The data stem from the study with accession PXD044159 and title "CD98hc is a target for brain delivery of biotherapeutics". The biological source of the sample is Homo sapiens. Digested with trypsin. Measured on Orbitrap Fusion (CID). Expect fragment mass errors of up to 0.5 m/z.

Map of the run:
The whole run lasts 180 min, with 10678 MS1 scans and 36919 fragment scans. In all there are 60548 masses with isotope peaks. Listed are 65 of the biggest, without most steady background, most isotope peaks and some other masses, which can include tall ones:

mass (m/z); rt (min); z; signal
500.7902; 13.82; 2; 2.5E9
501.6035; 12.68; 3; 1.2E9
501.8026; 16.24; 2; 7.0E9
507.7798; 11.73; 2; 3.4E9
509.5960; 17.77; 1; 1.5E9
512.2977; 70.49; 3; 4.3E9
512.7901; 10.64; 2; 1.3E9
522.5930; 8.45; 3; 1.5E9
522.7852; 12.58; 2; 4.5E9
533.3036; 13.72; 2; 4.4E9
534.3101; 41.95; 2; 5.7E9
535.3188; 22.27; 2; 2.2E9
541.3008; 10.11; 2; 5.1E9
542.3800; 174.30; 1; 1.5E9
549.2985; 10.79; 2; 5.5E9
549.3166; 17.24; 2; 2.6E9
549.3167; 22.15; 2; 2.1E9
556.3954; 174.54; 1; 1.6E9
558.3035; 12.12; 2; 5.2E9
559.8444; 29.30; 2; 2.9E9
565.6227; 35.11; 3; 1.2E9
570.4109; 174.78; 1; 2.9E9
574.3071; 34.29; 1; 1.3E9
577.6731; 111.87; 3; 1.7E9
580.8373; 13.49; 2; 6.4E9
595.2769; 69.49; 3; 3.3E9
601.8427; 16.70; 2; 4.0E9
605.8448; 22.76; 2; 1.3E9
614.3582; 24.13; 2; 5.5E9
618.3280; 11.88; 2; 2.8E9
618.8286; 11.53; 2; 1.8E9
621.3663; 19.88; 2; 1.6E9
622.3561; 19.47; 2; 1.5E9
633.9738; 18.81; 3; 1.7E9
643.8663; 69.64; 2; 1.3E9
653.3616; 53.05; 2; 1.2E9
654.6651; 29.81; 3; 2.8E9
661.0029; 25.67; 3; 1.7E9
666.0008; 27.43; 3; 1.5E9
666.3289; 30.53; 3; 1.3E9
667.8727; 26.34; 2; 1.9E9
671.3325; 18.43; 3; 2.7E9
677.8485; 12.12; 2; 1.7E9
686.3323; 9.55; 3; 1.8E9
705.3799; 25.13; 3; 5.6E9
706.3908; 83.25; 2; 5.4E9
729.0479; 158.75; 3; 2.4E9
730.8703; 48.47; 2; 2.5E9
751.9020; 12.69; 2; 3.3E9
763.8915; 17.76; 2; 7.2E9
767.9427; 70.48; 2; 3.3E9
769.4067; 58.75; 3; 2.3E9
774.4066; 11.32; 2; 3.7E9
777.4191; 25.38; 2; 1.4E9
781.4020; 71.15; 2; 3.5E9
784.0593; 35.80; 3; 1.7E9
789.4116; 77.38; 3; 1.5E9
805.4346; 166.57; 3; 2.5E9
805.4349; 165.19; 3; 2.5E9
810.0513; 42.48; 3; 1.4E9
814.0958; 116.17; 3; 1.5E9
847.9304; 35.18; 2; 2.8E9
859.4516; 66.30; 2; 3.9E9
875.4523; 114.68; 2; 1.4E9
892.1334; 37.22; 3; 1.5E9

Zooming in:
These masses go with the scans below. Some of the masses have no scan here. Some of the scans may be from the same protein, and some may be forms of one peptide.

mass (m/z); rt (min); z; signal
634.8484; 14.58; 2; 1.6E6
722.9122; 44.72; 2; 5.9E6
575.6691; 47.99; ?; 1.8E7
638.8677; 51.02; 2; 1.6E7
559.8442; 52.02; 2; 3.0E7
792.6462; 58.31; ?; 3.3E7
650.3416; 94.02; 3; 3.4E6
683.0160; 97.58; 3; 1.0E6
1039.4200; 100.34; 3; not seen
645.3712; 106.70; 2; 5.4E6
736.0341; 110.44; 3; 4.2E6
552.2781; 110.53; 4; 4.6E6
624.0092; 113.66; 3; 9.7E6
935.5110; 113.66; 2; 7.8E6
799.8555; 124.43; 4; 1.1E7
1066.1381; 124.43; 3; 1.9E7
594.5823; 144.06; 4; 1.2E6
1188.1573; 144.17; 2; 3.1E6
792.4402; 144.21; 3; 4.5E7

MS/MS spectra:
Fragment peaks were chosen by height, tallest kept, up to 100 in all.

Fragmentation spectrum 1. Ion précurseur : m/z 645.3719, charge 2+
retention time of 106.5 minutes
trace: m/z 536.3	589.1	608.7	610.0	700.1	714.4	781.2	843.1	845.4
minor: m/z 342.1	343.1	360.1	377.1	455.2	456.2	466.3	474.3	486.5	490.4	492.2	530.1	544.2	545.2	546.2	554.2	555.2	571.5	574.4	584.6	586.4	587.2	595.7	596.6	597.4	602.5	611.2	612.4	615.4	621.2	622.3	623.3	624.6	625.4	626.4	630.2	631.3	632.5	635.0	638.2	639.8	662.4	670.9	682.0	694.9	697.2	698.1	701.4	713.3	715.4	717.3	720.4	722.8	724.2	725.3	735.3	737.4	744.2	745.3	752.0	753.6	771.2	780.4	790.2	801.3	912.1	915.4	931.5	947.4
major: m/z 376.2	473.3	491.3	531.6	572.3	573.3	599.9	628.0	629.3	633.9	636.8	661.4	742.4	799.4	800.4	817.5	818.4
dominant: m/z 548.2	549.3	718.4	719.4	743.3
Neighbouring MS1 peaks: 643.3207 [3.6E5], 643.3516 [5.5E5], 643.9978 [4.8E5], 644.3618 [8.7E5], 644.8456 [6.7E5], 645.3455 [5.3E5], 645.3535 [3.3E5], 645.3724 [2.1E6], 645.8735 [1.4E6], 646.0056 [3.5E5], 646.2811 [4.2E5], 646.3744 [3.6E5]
Fragment ions: {"b3-H2O+": 342.1, "b3+": 360.1, "y1+": 376.2, "y1+ isotope": 377.1, "b4-H2O+": 455.2, "b4+ or y2-H2O+": 473.3, "y2+": 491.3, "y2+ isotope": 492.2, "y3+": 548.2, "b5-H2O+": 554.2, "b5+": 572.3, "b6-H2O+": 611.2, "b6+": 629.3, "y4+": 661.4, "y5+": 718.4, "b7+": 742.4, "b8+": 799.4, "y6-NH3+": 800.4, "y6-NH3+ isotope": 801.3, "y6+": 817.5}
Possible identities:
#1 EVMLVGIGDK[+229.1629]: very strong, 99%
From: ATP synthase F(1) complex subunit gamma, mitochondrial (ATP5F1C, P36542)

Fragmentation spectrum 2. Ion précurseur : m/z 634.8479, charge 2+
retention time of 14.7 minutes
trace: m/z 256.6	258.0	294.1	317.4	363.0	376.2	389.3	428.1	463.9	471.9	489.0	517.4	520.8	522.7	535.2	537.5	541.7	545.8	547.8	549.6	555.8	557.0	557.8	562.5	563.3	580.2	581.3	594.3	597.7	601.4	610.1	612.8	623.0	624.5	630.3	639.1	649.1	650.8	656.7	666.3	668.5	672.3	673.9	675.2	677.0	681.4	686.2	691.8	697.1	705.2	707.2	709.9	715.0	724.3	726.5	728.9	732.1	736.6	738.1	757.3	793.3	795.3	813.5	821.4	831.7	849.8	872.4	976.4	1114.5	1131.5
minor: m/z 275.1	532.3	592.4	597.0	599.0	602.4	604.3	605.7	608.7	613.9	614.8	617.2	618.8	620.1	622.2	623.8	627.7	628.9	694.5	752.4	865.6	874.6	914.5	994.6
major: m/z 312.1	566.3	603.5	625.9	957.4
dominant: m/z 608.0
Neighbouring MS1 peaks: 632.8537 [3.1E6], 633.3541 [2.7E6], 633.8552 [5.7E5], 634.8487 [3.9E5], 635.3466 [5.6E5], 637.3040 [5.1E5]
Fragment ions: {"b2+": 275.1, "y2-H2O+": 294.1, "y2+": 312.1, "y9++": 566.3, "y5-NH3+": 622.2, "prec-H2O++": 625.9, "b5+": 630.3, "y6+": 752.4, "y7+": 865.6, "b8+": 957.4, "y8+": 994.6}
Possible identities:
#1 HHEIIVIDHR: very strong, 99%
From: High affinity cAMP-specific and IBMX-insensitive 3',5'-cyclic phosphodiesterase 8B (PDE8B, O95263)

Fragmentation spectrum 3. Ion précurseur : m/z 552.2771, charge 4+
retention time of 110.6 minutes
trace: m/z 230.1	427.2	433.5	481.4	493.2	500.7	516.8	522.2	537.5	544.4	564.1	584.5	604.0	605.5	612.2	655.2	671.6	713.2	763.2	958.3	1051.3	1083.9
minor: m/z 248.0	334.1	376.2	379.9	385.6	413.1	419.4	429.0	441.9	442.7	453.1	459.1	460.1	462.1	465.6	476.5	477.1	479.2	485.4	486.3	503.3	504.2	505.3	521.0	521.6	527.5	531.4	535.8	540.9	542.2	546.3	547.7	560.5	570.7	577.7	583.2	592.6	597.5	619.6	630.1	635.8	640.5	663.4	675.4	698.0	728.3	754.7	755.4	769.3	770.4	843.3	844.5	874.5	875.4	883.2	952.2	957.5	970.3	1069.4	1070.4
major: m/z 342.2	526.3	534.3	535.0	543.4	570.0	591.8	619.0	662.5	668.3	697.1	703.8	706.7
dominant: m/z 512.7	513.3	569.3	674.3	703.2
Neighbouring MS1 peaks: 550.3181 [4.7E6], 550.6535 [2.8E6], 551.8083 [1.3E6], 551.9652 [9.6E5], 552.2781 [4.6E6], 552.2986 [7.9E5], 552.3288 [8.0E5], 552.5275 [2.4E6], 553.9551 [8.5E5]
Fragment ions: {"b6++": 342.2, "y4+": 493.2, "y9++": 512.7, "b10-H2O++ or a5+": 526.3, "b10++": 535.0, "y10++": 569.3, "b11++": 591.8, "y11++": 619.0, "y12++": 662.5, "y18+++": 674.3, "b13++ or y19-H2O+++": 697.1, "y19+++": 703.2, "b9+": 970.3, "b10+": 1069.4}
Possible identities:
#1 VSDDHEEASVLPLLHAGFNR: very strong, 99%
From: High affinity cAMP-specific and IBMX-insensitive 3',5'-cyclic phosphodiesterase 8B (PDE8B, O95263)

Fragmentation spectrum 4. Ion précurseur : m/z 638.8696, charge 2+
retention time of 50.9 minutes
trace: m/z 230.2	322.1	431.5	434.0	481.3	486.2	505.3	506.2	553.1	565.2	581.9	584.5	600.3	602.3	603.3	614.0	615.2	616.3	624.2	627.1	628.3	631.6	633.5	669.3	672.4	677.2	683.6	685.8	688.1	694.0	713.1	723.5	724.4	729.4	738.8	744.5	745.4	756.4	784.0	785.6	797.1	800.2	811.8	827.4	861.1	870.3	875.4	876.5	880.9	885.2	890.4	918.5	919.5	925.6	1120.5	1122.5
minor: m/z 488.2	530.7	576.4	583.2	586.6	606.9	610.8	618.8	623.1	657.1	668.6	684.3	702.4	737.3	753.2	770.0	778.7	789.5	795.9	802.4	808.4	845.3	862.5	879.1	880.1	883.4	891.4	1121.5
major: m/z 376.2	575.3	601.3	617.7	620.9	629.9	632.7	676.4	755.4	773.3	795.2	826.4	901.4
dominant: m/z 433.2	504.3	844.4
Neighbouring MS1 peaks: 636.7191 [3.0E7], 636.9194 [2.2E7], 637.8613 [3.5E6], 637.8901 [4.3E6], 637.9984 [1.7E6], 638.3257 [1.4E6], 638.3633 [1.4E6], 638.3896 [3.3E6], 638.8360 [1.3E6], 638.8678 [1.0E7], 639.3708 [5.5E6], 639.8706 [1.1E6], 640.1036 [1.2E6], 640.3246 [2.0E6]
Fragment ions: {"y1+": 376.2, "y2+": 433.2, "y3-H2O+": 486.2, "b5+": 488.2, "y3+": 504.3, "y3+ isotope": 505.3, "y4+": 575.3, "y4+ isotope": 576.4, "b6-H2O+": 583.2, "b6+": 601.3, "b6+ isotope": 602.3, "prec-H2O++": 629.9, "y5+": 676.4, "y5+ isotope": 677.2, "b7-H2O+": 684.3, "b7+": 702.4, "b8-H2O+": 755.4, "b8-H2O+ isotope": 756.4, "b8+": 773.3, "y6+": 789.5, "b9-H2O+": 826.4, "b9-H2O+ isotope": 827.4, "b9+": 844.4, "b9+ isotope": 845.3, "b10-H2O+": 883.4, "y7+": 890.4, "b10+": 901.4}
Possible identities:
#1 SEVATLTAAGK[+229.1629]: very strong, 99%
From: ATP synthase F(1) complex subunit gamma, mitochondrial (ATP5F1C, P36542)

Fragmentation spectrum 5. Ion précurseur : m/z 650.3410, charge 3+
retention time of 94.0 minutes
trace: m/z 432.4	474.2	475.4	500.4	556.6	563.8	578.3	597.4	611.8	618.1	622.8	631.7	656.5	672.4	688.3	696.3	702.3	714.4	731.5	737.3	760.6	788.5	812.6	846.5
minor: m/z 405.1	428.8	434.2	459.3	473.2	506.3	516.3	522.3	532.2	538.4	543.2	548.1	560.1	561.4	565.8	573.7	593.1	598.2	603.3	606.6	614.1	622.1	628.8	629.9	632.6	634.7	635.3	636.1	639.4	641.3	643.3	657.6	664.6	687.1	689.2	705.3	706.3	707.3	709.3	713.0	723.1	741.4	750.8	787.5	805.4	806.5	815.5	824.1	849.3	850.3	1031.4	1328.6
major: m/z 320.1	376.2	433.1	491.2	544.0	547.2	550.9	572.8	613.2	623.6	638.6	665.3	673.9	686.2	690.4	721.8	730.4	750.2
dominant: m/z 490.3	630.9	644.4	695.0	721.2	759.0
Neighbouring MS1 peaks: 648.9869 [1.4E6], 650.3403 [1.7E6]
Fragment ions: {"y1+": 376.2, "y2-NH3+": 473.2, "y2+": 490.3, "y2+ isotope": 491.2, "b3+": 547.2, "b3+ isotope": 548.1, "b9++": 572.8, "y3+": 603.3, "b11-H2O++ or b11-NH3++": 665.3, "y4-H2O+": 672.4, "b11++": 673.9, "y4+": 690.4, "b12-H2O++": 721.2, "b12++": 730.4, "b13++ or y5-H2O+": 787.5, "y5+": 805.4, "b8+": 1031.4, "b11-H2O+": 1328.6}
Possible identities:
#1 [+229.1629]-DAMPSDANLN[+0.9840]SINK[+229.1629]: very strong, 99%
From: Protein phosphatase 3 catalytic subunit alpha (PPP3CA, Q08209)

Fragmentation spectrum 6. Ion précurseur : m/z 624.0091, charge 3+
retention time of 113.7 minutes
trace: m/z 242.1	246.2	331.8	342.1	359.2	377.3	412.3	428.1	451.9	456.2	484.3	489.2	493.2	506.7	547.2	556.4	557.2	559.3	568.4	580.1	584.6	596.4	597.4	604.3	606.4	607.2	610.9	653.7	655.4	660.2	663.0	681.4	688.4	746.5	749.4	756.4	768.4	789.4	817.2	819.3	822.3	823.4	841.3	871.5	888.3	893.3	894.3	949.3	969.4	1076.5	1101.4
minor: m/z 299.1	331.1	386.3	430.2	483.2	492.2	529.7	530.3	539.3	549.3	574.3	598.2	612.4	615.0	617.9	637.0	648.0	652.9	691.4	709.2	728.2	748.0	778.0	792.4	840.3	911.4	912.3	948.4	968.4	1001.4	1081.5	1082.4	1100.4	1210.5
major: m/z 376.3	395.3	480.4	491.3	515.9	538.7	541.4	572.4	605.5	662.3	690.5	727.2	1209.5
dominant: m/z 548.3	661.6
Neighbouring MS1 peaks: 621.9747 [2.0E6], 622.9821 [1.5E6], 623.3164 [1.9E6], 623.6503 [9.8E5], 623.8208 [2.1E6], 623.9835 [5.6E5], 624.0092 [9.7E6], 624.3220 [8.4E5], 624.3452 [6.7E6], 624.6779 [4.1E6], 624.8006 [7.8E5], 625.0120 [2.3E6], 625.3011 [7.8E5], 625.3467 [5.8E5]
Fragment ions: {"y4++": 331.1, "y1-NH3+": 359.2, "y1+": 376.3, "y1+ isotope": 377.3, "y5++": 395.3, "b5+": 430.2, "y7++": 480.4, "y2+": 491.3, "y2+ isotope": 492.2, "y8++": 515.9, "b12++": 541.4, "y3+": 548.3, "y3+ isotope": 549.3, "y9++": 572.4, "b7+": 598.2, "b13++": 605.5, "y10++": 637.0, "b14++": 661.6, "b15++": 690.5, "b8+": 727.2, "b8+ isotope": 728.2, "y13++": 749.4, "y14++": 778.0, "y5+": 789.4, "b9-H2O+": 822.3, "b9+": 840.3, "b9+ isotope": 841.3, "b10+": 911.4, "b10+ isotope": 912.3, "b11+": 968.4, "b11+ isotope": 969.4, "b12+": 1081.5, "b12+ isotope": 1082.4, "b13+": 1209.5, "b13+ isotope": 1210.5}
Possible identities:
#1 VSEGGPAEIAGLQIGDK[+229.1629]: very strong, 99%
From: Tax1-binding protein 3 (TAX1BP3, O14907)

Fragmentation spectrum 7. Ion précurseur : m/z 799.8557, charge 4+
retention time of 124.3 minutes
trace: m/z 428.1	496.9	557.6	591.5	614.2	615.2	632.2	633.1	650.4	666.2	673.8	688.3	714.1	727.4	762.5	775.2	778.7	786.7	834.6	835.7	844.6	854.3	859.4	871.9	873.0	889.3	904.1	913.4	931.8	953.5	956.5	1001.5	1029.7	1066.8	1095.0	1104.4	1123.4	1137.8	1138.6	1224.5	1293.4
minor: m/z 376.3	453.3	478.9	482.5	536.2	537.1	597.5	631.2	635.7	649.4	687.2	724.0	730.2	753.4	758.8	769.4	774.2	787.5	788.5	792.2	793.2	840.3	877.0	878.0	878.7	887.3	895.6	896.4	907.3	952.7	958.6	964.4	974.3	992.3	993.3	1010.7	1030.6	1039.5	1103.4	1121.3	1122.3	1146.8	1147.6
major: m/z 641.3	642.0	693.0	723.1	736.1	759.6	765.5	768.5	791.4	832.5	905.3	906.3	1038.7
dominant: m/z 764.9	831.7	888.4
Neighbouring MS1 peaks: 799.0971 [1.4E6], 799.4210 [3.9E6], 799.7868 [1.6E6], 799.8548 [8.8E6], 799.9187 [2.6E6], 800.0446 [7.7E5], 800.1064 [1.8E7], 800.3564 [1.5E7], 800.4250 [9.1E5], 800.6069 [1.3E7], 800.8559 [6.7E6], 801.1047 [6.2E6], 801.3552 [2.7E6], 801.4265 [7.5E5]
Fragment ions: {"y1+": 376.3, "y6++": 478.9, "y2+": 536.2, "a4+": 537.1, "y14+++": 635.7, "y9++": 641.3, "y3+": 649.4, "y3+ isotope": 650.4, "y16+++": 693.0, "y10++": 723.1, "b14-H2O++": 759.6, "y4+": 762.5, "y18+++": 764.9, "b14++": 768.5, "y12++": 831.7, "b8-H2O+": 887.3, "b8+": 905.3, "b8+ isotope": 906.3, "y6+": 956.5, "b9+": 992.3, "y16++": 1038.7, "b10-H2O+ or y17++": 1103.4, "b10+": 1121.3, "b12+": 1293.4}
Possible identities:
#1 C[+57.0215]EDC[+57.0215]GGLLSEGDNQGC[+57.0215]YPLDGHILC[+57.0215]K[+229.1629]: very strong, 99%
From: Lipoma-preferred partner (LPP, Q93052)

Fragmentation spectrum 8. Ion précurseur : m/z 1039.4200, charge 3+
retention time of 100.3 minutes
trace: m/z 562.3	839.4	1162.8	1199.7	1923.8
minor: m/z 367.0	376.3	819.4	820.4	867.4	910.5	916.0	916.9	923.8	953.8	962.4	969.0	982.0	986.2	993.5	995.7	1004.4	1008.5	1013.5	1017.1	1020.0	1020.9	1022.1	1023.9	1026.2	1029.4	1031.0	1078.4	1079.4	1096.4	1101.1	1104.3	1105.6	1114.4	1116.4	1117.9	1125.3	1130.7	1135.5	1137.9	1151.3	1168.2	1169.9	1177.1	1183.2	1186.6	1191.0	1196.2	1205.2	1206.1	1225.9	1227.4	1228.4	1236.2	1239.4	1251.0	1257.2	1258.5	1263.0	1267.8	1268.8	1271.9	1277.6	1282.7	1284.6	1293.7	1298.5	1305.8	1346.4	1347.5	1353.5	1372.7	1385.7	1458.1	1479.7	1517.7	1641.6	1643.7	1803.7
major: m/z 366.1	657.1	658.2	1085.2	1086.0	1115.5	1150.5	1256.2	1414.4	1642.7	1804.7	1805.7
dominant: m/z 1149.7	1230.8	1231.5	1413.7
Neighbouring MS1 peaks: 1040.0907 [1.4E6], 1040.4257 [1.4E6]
Fragment ions: no ion series assigned
Possible identities: unassigned

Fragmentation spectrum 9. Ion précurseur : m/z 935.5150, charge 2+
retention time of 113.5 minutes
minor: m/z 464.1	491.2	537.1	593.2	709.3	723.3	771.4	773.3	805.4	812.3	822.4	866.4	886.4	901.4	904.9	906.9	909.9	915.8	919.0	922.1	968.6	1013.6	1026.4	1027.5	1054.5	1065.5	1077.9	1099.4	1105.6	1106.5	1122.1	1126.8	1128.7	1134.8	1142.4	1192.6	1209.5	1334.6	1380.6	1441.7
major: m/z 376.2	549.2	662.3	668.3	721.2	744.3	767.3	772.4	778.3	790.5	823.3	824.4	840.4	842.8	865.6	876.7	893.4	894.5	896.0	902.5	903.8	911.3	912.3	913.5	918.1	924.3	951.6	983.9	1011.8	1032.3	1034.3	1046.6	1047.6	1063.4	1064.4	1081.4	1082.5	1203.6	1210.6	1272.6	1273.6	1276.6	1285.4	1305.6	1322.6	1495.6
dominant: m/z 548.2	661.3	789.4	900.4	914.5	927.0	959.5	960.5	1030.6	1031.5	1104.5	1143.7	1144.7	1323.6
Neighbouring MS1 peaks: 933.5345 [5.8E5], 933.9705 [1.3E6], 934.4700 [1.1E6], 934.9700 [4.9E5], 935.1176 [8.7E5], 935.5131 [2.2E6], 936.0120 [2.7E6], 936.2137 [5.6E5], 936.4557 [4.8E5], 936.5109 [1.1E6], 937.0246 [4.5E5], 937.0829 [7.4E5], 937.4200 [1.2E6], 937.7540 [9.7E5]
Same neutral mass as scan 6, at another charge and at about the same time. Recurring here: scan 6's b9+, b10+, b13+, y1+, y2+, y3+ and y5+.
Fragment ions: {"y1+": 376.2, "y2+": 491.2, "y3+": 548.2, "y3+ isotope": 549.2, "y4+": 661.3, "y4+ isotope": 662.3, "b8-H2O+": 709.3, "y12++": 721.2, "y5-H2O+": 771.4, "y5-NH3+": 772.4, "y5-NH3+ isotope": 773.3, "y5+": 789.4, "y5+ isotope": 790.5, "b9-H2O+": 822.4, "b9+": 840.4, "b10-H2O+": 893.4, "y6+": 902.5, "b10+": 911.3, "y7+": 959.5, "y8-NH3+": 1013.6, "y8+": 1030.6, "b12-H2O+": 1063.4, "y9+": 1143.7, "b13-NH3+": 1192.6, "b13+": 1209.5, "y10+": 1272.6, "y10+ isotope": 1273.6, "b14-NH3+": 1305.6, "b14+": 1322.6}
Possible identities:
#1 VSEGGPAEIAGLQIGDK[+229.1629]: very strong, 99%
From: Tax1-binding protein 3 (TAX1BP3, O14907)

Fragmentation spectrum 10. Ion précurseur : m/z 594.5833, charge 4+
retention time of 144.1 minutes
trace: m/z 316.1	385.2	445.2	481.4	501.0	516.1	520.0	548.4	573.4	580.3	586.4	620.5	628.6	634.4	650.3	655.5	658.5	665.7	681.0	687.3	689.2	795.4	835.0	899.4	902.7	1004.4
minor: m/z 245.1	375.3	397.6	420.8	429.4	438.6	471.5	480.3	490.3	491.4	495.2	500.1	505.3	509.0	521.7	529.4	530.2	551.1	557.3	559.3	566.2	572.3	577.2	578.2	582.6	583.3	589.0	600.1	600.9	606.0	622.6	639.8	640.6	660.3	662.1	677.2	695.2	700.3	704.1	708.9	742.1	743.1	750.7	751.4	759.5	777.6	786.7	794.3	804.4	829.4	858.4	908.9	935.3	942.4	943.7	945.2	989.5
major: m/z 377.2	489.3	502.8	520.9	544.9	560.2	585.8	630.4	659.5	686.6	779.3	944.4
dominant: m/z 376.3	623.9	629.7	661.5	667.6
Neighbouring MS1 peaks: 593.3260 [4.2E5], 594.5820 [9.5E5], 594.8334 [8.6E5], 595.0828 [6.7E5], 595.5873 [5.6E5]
Fragment ions: {"y1+": 376.3, "y1+ isotope": 377.2, "y2+": 489.3, "y2+ isotope": 490.3, "y7++": 502.8, "y8++": 559.3, "y3+": 560.2, "b3+": 572.3, "b3+ isotope": 573.4, "b10++": 629.7, "y10++": 659.5, "b11++": 686.6, "y11++": 708.9, "y12++ or a5+": 759.5, "y5+": 804.4, "b15++": 908.9, "b16++": 944.4, "y7+": 1004.4}
Possible identities:
#1 [+229.1629]-QTLQSATVEAIEADEAIK[+229.1629]: very strong, 99%
From: Protein phosphatase 3 catalytic subunit alpha (PPP3CA, Q08209)

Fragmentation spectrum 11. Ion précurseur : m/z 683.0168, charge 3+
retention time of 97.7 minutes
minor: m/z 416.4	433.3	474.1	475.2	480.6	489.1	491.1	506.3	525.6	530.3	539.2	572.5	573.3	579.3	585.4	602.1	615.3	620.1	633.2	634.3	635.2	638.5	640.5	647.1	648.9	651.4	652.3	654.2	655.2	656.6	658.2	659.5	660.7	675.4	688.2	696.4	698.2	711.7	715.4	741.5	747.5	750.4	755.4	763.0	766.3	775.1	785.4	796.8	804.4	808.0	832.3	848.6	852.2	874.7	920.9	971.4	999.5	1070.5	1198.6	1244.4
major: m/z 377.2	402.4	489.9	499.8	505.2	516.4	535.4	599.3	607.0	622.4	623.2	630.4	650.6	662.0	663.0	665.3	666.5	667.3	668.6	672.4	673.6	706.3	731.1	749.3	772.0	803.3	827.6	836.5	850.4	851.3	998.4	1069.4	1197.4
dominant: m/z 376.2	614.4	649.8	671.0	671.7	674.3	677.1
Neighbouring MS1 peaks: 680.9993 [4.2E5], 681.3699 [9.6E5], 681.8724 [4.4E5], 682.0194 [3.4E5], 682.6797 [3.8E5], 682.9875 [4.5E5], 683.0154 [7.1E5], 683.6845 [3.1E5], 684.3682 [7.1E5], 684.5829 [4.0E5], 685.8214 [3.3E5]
Fragment ions: {"y1+": 376.2, "y1+ isotope": 377.2, "y6++": 489.9, "b6++": 499.8, "y2+": 505.2, "y2+ isotope": 506.3, "b7++": 535.4, "b8++ or y8++": 599.3, "y3+": 634.3, "b9++": 649.8, "prec-H2O+++": 677.1, "y4+": 749.3, "y4+ isotope": 750.4, "b11++": 772.0, "b12-H2O++": 827.6, "y5-H2O+": 832.3, "b12++": 836.5, "y5+": 850.4, "b5+": 851.3, "b5+ isotope": 852.2, "b6+": 998.4, "b6+ isotope": 999.5, "b7+": 1069.4, "b7+ isotope": 1070.5, "b8+": 1197.4, "b8+ isotope": 1198.6}
Possible identities:
#1 [+229.1629]-ISEEYFAQTDEEK[+229.1629]: very strong, 99%
From: High affinity cAMP-specific and IBMX-insensitive 3',5'-cyclic phosphodiesterase 8B (PDE8B, O95263)

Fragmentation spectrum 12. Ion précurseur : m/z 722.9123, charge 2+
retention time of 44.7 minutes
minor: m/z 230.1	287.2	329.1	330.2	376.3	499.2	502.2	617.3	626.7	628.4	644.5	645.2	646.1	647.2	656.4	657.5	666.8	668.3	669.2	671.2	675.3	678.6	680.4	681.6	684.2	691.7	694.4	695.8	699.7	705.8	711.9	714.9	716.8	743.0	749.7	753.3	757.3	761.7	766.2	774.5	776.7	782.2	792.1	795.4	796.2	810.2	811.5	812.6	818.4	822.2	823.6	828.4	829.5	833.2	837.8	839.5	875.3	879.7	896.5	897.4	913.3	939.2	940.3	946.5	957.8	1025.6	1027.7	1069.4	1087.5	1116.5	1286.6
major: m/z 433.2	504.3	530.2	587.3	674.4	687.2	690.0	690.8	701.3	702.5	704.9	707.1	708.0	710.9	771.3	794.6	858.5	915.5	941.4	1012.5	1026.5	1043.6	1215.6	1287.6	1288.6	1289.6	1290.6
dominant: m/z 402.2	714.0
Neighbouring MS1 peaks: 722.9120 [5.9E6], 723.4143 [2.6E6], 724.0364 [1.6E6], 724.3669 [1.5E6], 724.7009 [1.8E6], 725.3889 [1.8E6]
Fragment ions: {"b1+": 287.2, "y1+": 376.3, "b2+": 402.2, "y2+": 433.2, "a3+": 502.2, "y3+": 504.3, "b3+": 530.2, "b4+": 587.3, "y4+": 617.3, "a5+ or y5-H2O+": 656.4, "y5+": 674.4, "b5+": 684.2, "prec-H2O++": 714.0, "b6-H2O+": 753.3, "b6+": 771.3, "b7+": 828.4, "y7+": 858.5, "y8+": 915.5, "b8+": 941.4, "b9+": 1012.5, "y9-H2O+": 1025.6, "y9+": 1043.6, "b10+": 1069.4}
Possible identities:
#1 [+229.1629]-GDQGPSGLAGK[+229.1629]: very strong, 99%
From: Collagen alpha-2(VIII) chain (COL8A2, P25067)

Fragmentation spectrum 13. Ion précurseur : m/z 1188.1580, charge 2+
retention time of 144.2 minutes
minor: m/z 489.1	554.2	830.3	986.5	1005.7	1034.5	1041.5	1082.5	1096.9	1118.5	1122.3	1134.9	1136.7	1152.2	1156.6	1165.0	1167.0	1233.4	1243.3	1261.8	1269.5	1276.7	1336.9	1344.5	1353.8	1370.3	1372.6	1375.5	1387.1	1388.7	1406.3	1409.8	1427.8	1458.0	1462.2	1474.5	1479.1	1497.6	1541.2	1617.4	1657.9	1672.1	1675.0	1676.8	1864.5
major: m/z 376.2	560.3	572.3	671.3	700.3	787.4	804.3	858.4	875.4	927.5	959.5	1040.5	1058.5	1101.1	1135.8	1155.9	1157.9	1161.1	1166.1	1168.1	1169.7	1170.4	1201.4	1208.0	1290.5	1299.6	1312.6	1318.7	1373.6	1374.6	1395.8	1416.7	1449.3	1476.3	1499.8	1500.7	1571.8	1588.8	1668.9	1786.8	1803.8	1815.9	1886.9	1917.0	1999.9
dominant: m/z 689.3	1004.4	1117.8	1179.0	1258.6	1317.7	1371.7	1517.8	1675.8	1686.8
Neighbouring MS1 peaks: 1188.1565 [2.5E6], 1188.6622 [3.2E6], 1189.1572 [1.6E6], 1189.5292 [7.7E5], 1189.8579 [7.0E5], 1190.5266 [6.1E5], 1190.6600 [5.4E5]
The same neutral mass as scan 10, at another charge and at about the same time. The peaks in common include scan 10's b3+, y1+, y3+, y5+ and y7+.
Fragment ions: {"y1+": 376.2, "b3-H2O+": 554.2, "y3+": 560.3, "b3+": 572.3, "y4-H2O+": 671.3, "y4+": 689.3, "b4+": 700.3, "b5+": 787.4, "y5+": 804.3, "b6+": 858.4, "y6+": 875.4, "b7+": 959.5, "y7-H2O+": 986.5, "y7+": 1004.4, "b8-H2O+": 1040.5, "b8+": 1058.5, "prec-H2O++": 1179.0, "b10+": 1258.6, "y10-H2O+": 1299.6, "y10+": 1317.7, "y10+ isotope": 1318.7, "b11+": 1371.7, "b11+ isotope": 1372.6, "y11+": 1416.7, "b12+": 1500.7, "y12+": 1517.8, "b13+": 1571.8, "y13+": 1588.8, "y14-H2O+": 1657.9, "b14-H2O+": 1668.9, "y14+": 1675.8, "y14+ isotope": 1676.8, "b14+": 1686.8, "y15-NH3+": 1786.8, "y15+": 1803.8, "b15+": 1815.9, "b16+": 1886.9, "y16+": 1917.0, "b17+": 1999.9}
Possible identities:
#1 [+229.1629]-QTLQSATVEAIEADEAIK[+229.1629]: very strong, 98%
From: Protein phosphatase 3 catalytic subunit alpha (PPP3CA, Q08209)

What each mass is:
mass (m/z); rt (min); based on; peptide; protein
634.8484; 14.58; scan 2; HHEIIVIDHR; PDE8B
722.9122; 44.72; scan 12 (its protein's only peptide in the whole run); [+229.1629]-GDQGPSGLAGK[+229.1629]; COL8A2 (rests on one peptide)
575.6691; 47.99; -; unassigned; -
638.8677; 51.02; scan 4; SEVATLTAAGK[+229.1629]; ATP5F1C
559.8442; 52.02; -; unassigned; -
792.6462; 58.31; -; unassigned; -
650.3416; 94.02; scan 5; [+229.1629]-DAMPSDANLN[+0.9840]SINK[+229.1629]; PPP3CA
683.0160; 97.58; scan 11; [+229.1629]-ISEEYFAQTDEEK[+229.1629]; PDE8B
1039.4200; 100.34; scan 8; unassigned; -
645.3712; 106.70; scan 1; EVMLVGIGDK[+229.1629]; ATP5F1C
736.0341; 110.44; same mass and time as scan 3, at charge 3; VSDDHEEASVLPLLHAGFNR; PDE8B
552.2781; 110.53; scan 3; VSDDHEEASVLPLLHAGFNR; PDE8B
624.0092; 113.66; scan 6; VSEGGPAEIAGLQIGDK[+229.1629]; TAX1BP3
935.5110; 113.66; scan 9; VSEGGPAEIAGLQIGDK[+229.1629]; TAX1BP3
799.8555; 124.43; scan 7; C[+57.0215]EDC[+57.0215]GGLLSEGDNQGC[+57.0215]YPLDGHILC[+57.0215]K[+229.1629]; LPP
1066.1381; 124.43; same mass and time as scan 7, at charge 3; C[+57.0215]EDC[+57.0215]GGLLSEGDNQGC[+57.0215]YPLDGHILC[+57.0215]K[+229.1629]; LPP
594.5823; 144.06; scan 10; [+229.1629]-QTLQSATVEAIEADEAIK[+229.1629]; PPP3CA
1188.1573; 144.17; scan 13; [+229.1629]-QTLQSATVEAIEADEAIK[+229.1629]; PPP3CA
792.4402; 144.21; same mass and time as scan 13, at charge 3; [+229.1629]-QTLQSATVEAIEADEAIK[+229.1629]; PPP3CA

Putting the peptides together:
- Scans 1 and 4: 2 peptides of ATP synthase F(1) complex subunit gamma, mitochondrial (ATP5F1C, P36542). These scans cover residues 116-136 of its 298 residues.
- Scans 2, 3 and 11: 3 peptides of High affinity cAMP-specific and IBMX-insensitive 3',5'-cyclic phosphodiesterase 8B (PDE8B, O95263). These scans cover residues 176-185, 217-236 and 799-811 of its 885 residues.
- Scans 5, 10 and 13: 2 peptides of Protein phosphatase 3 catalytic subunit alpha (PPP3CA, Q08209). These scans cover residues 442-459 and 488-501 of its 521 residues.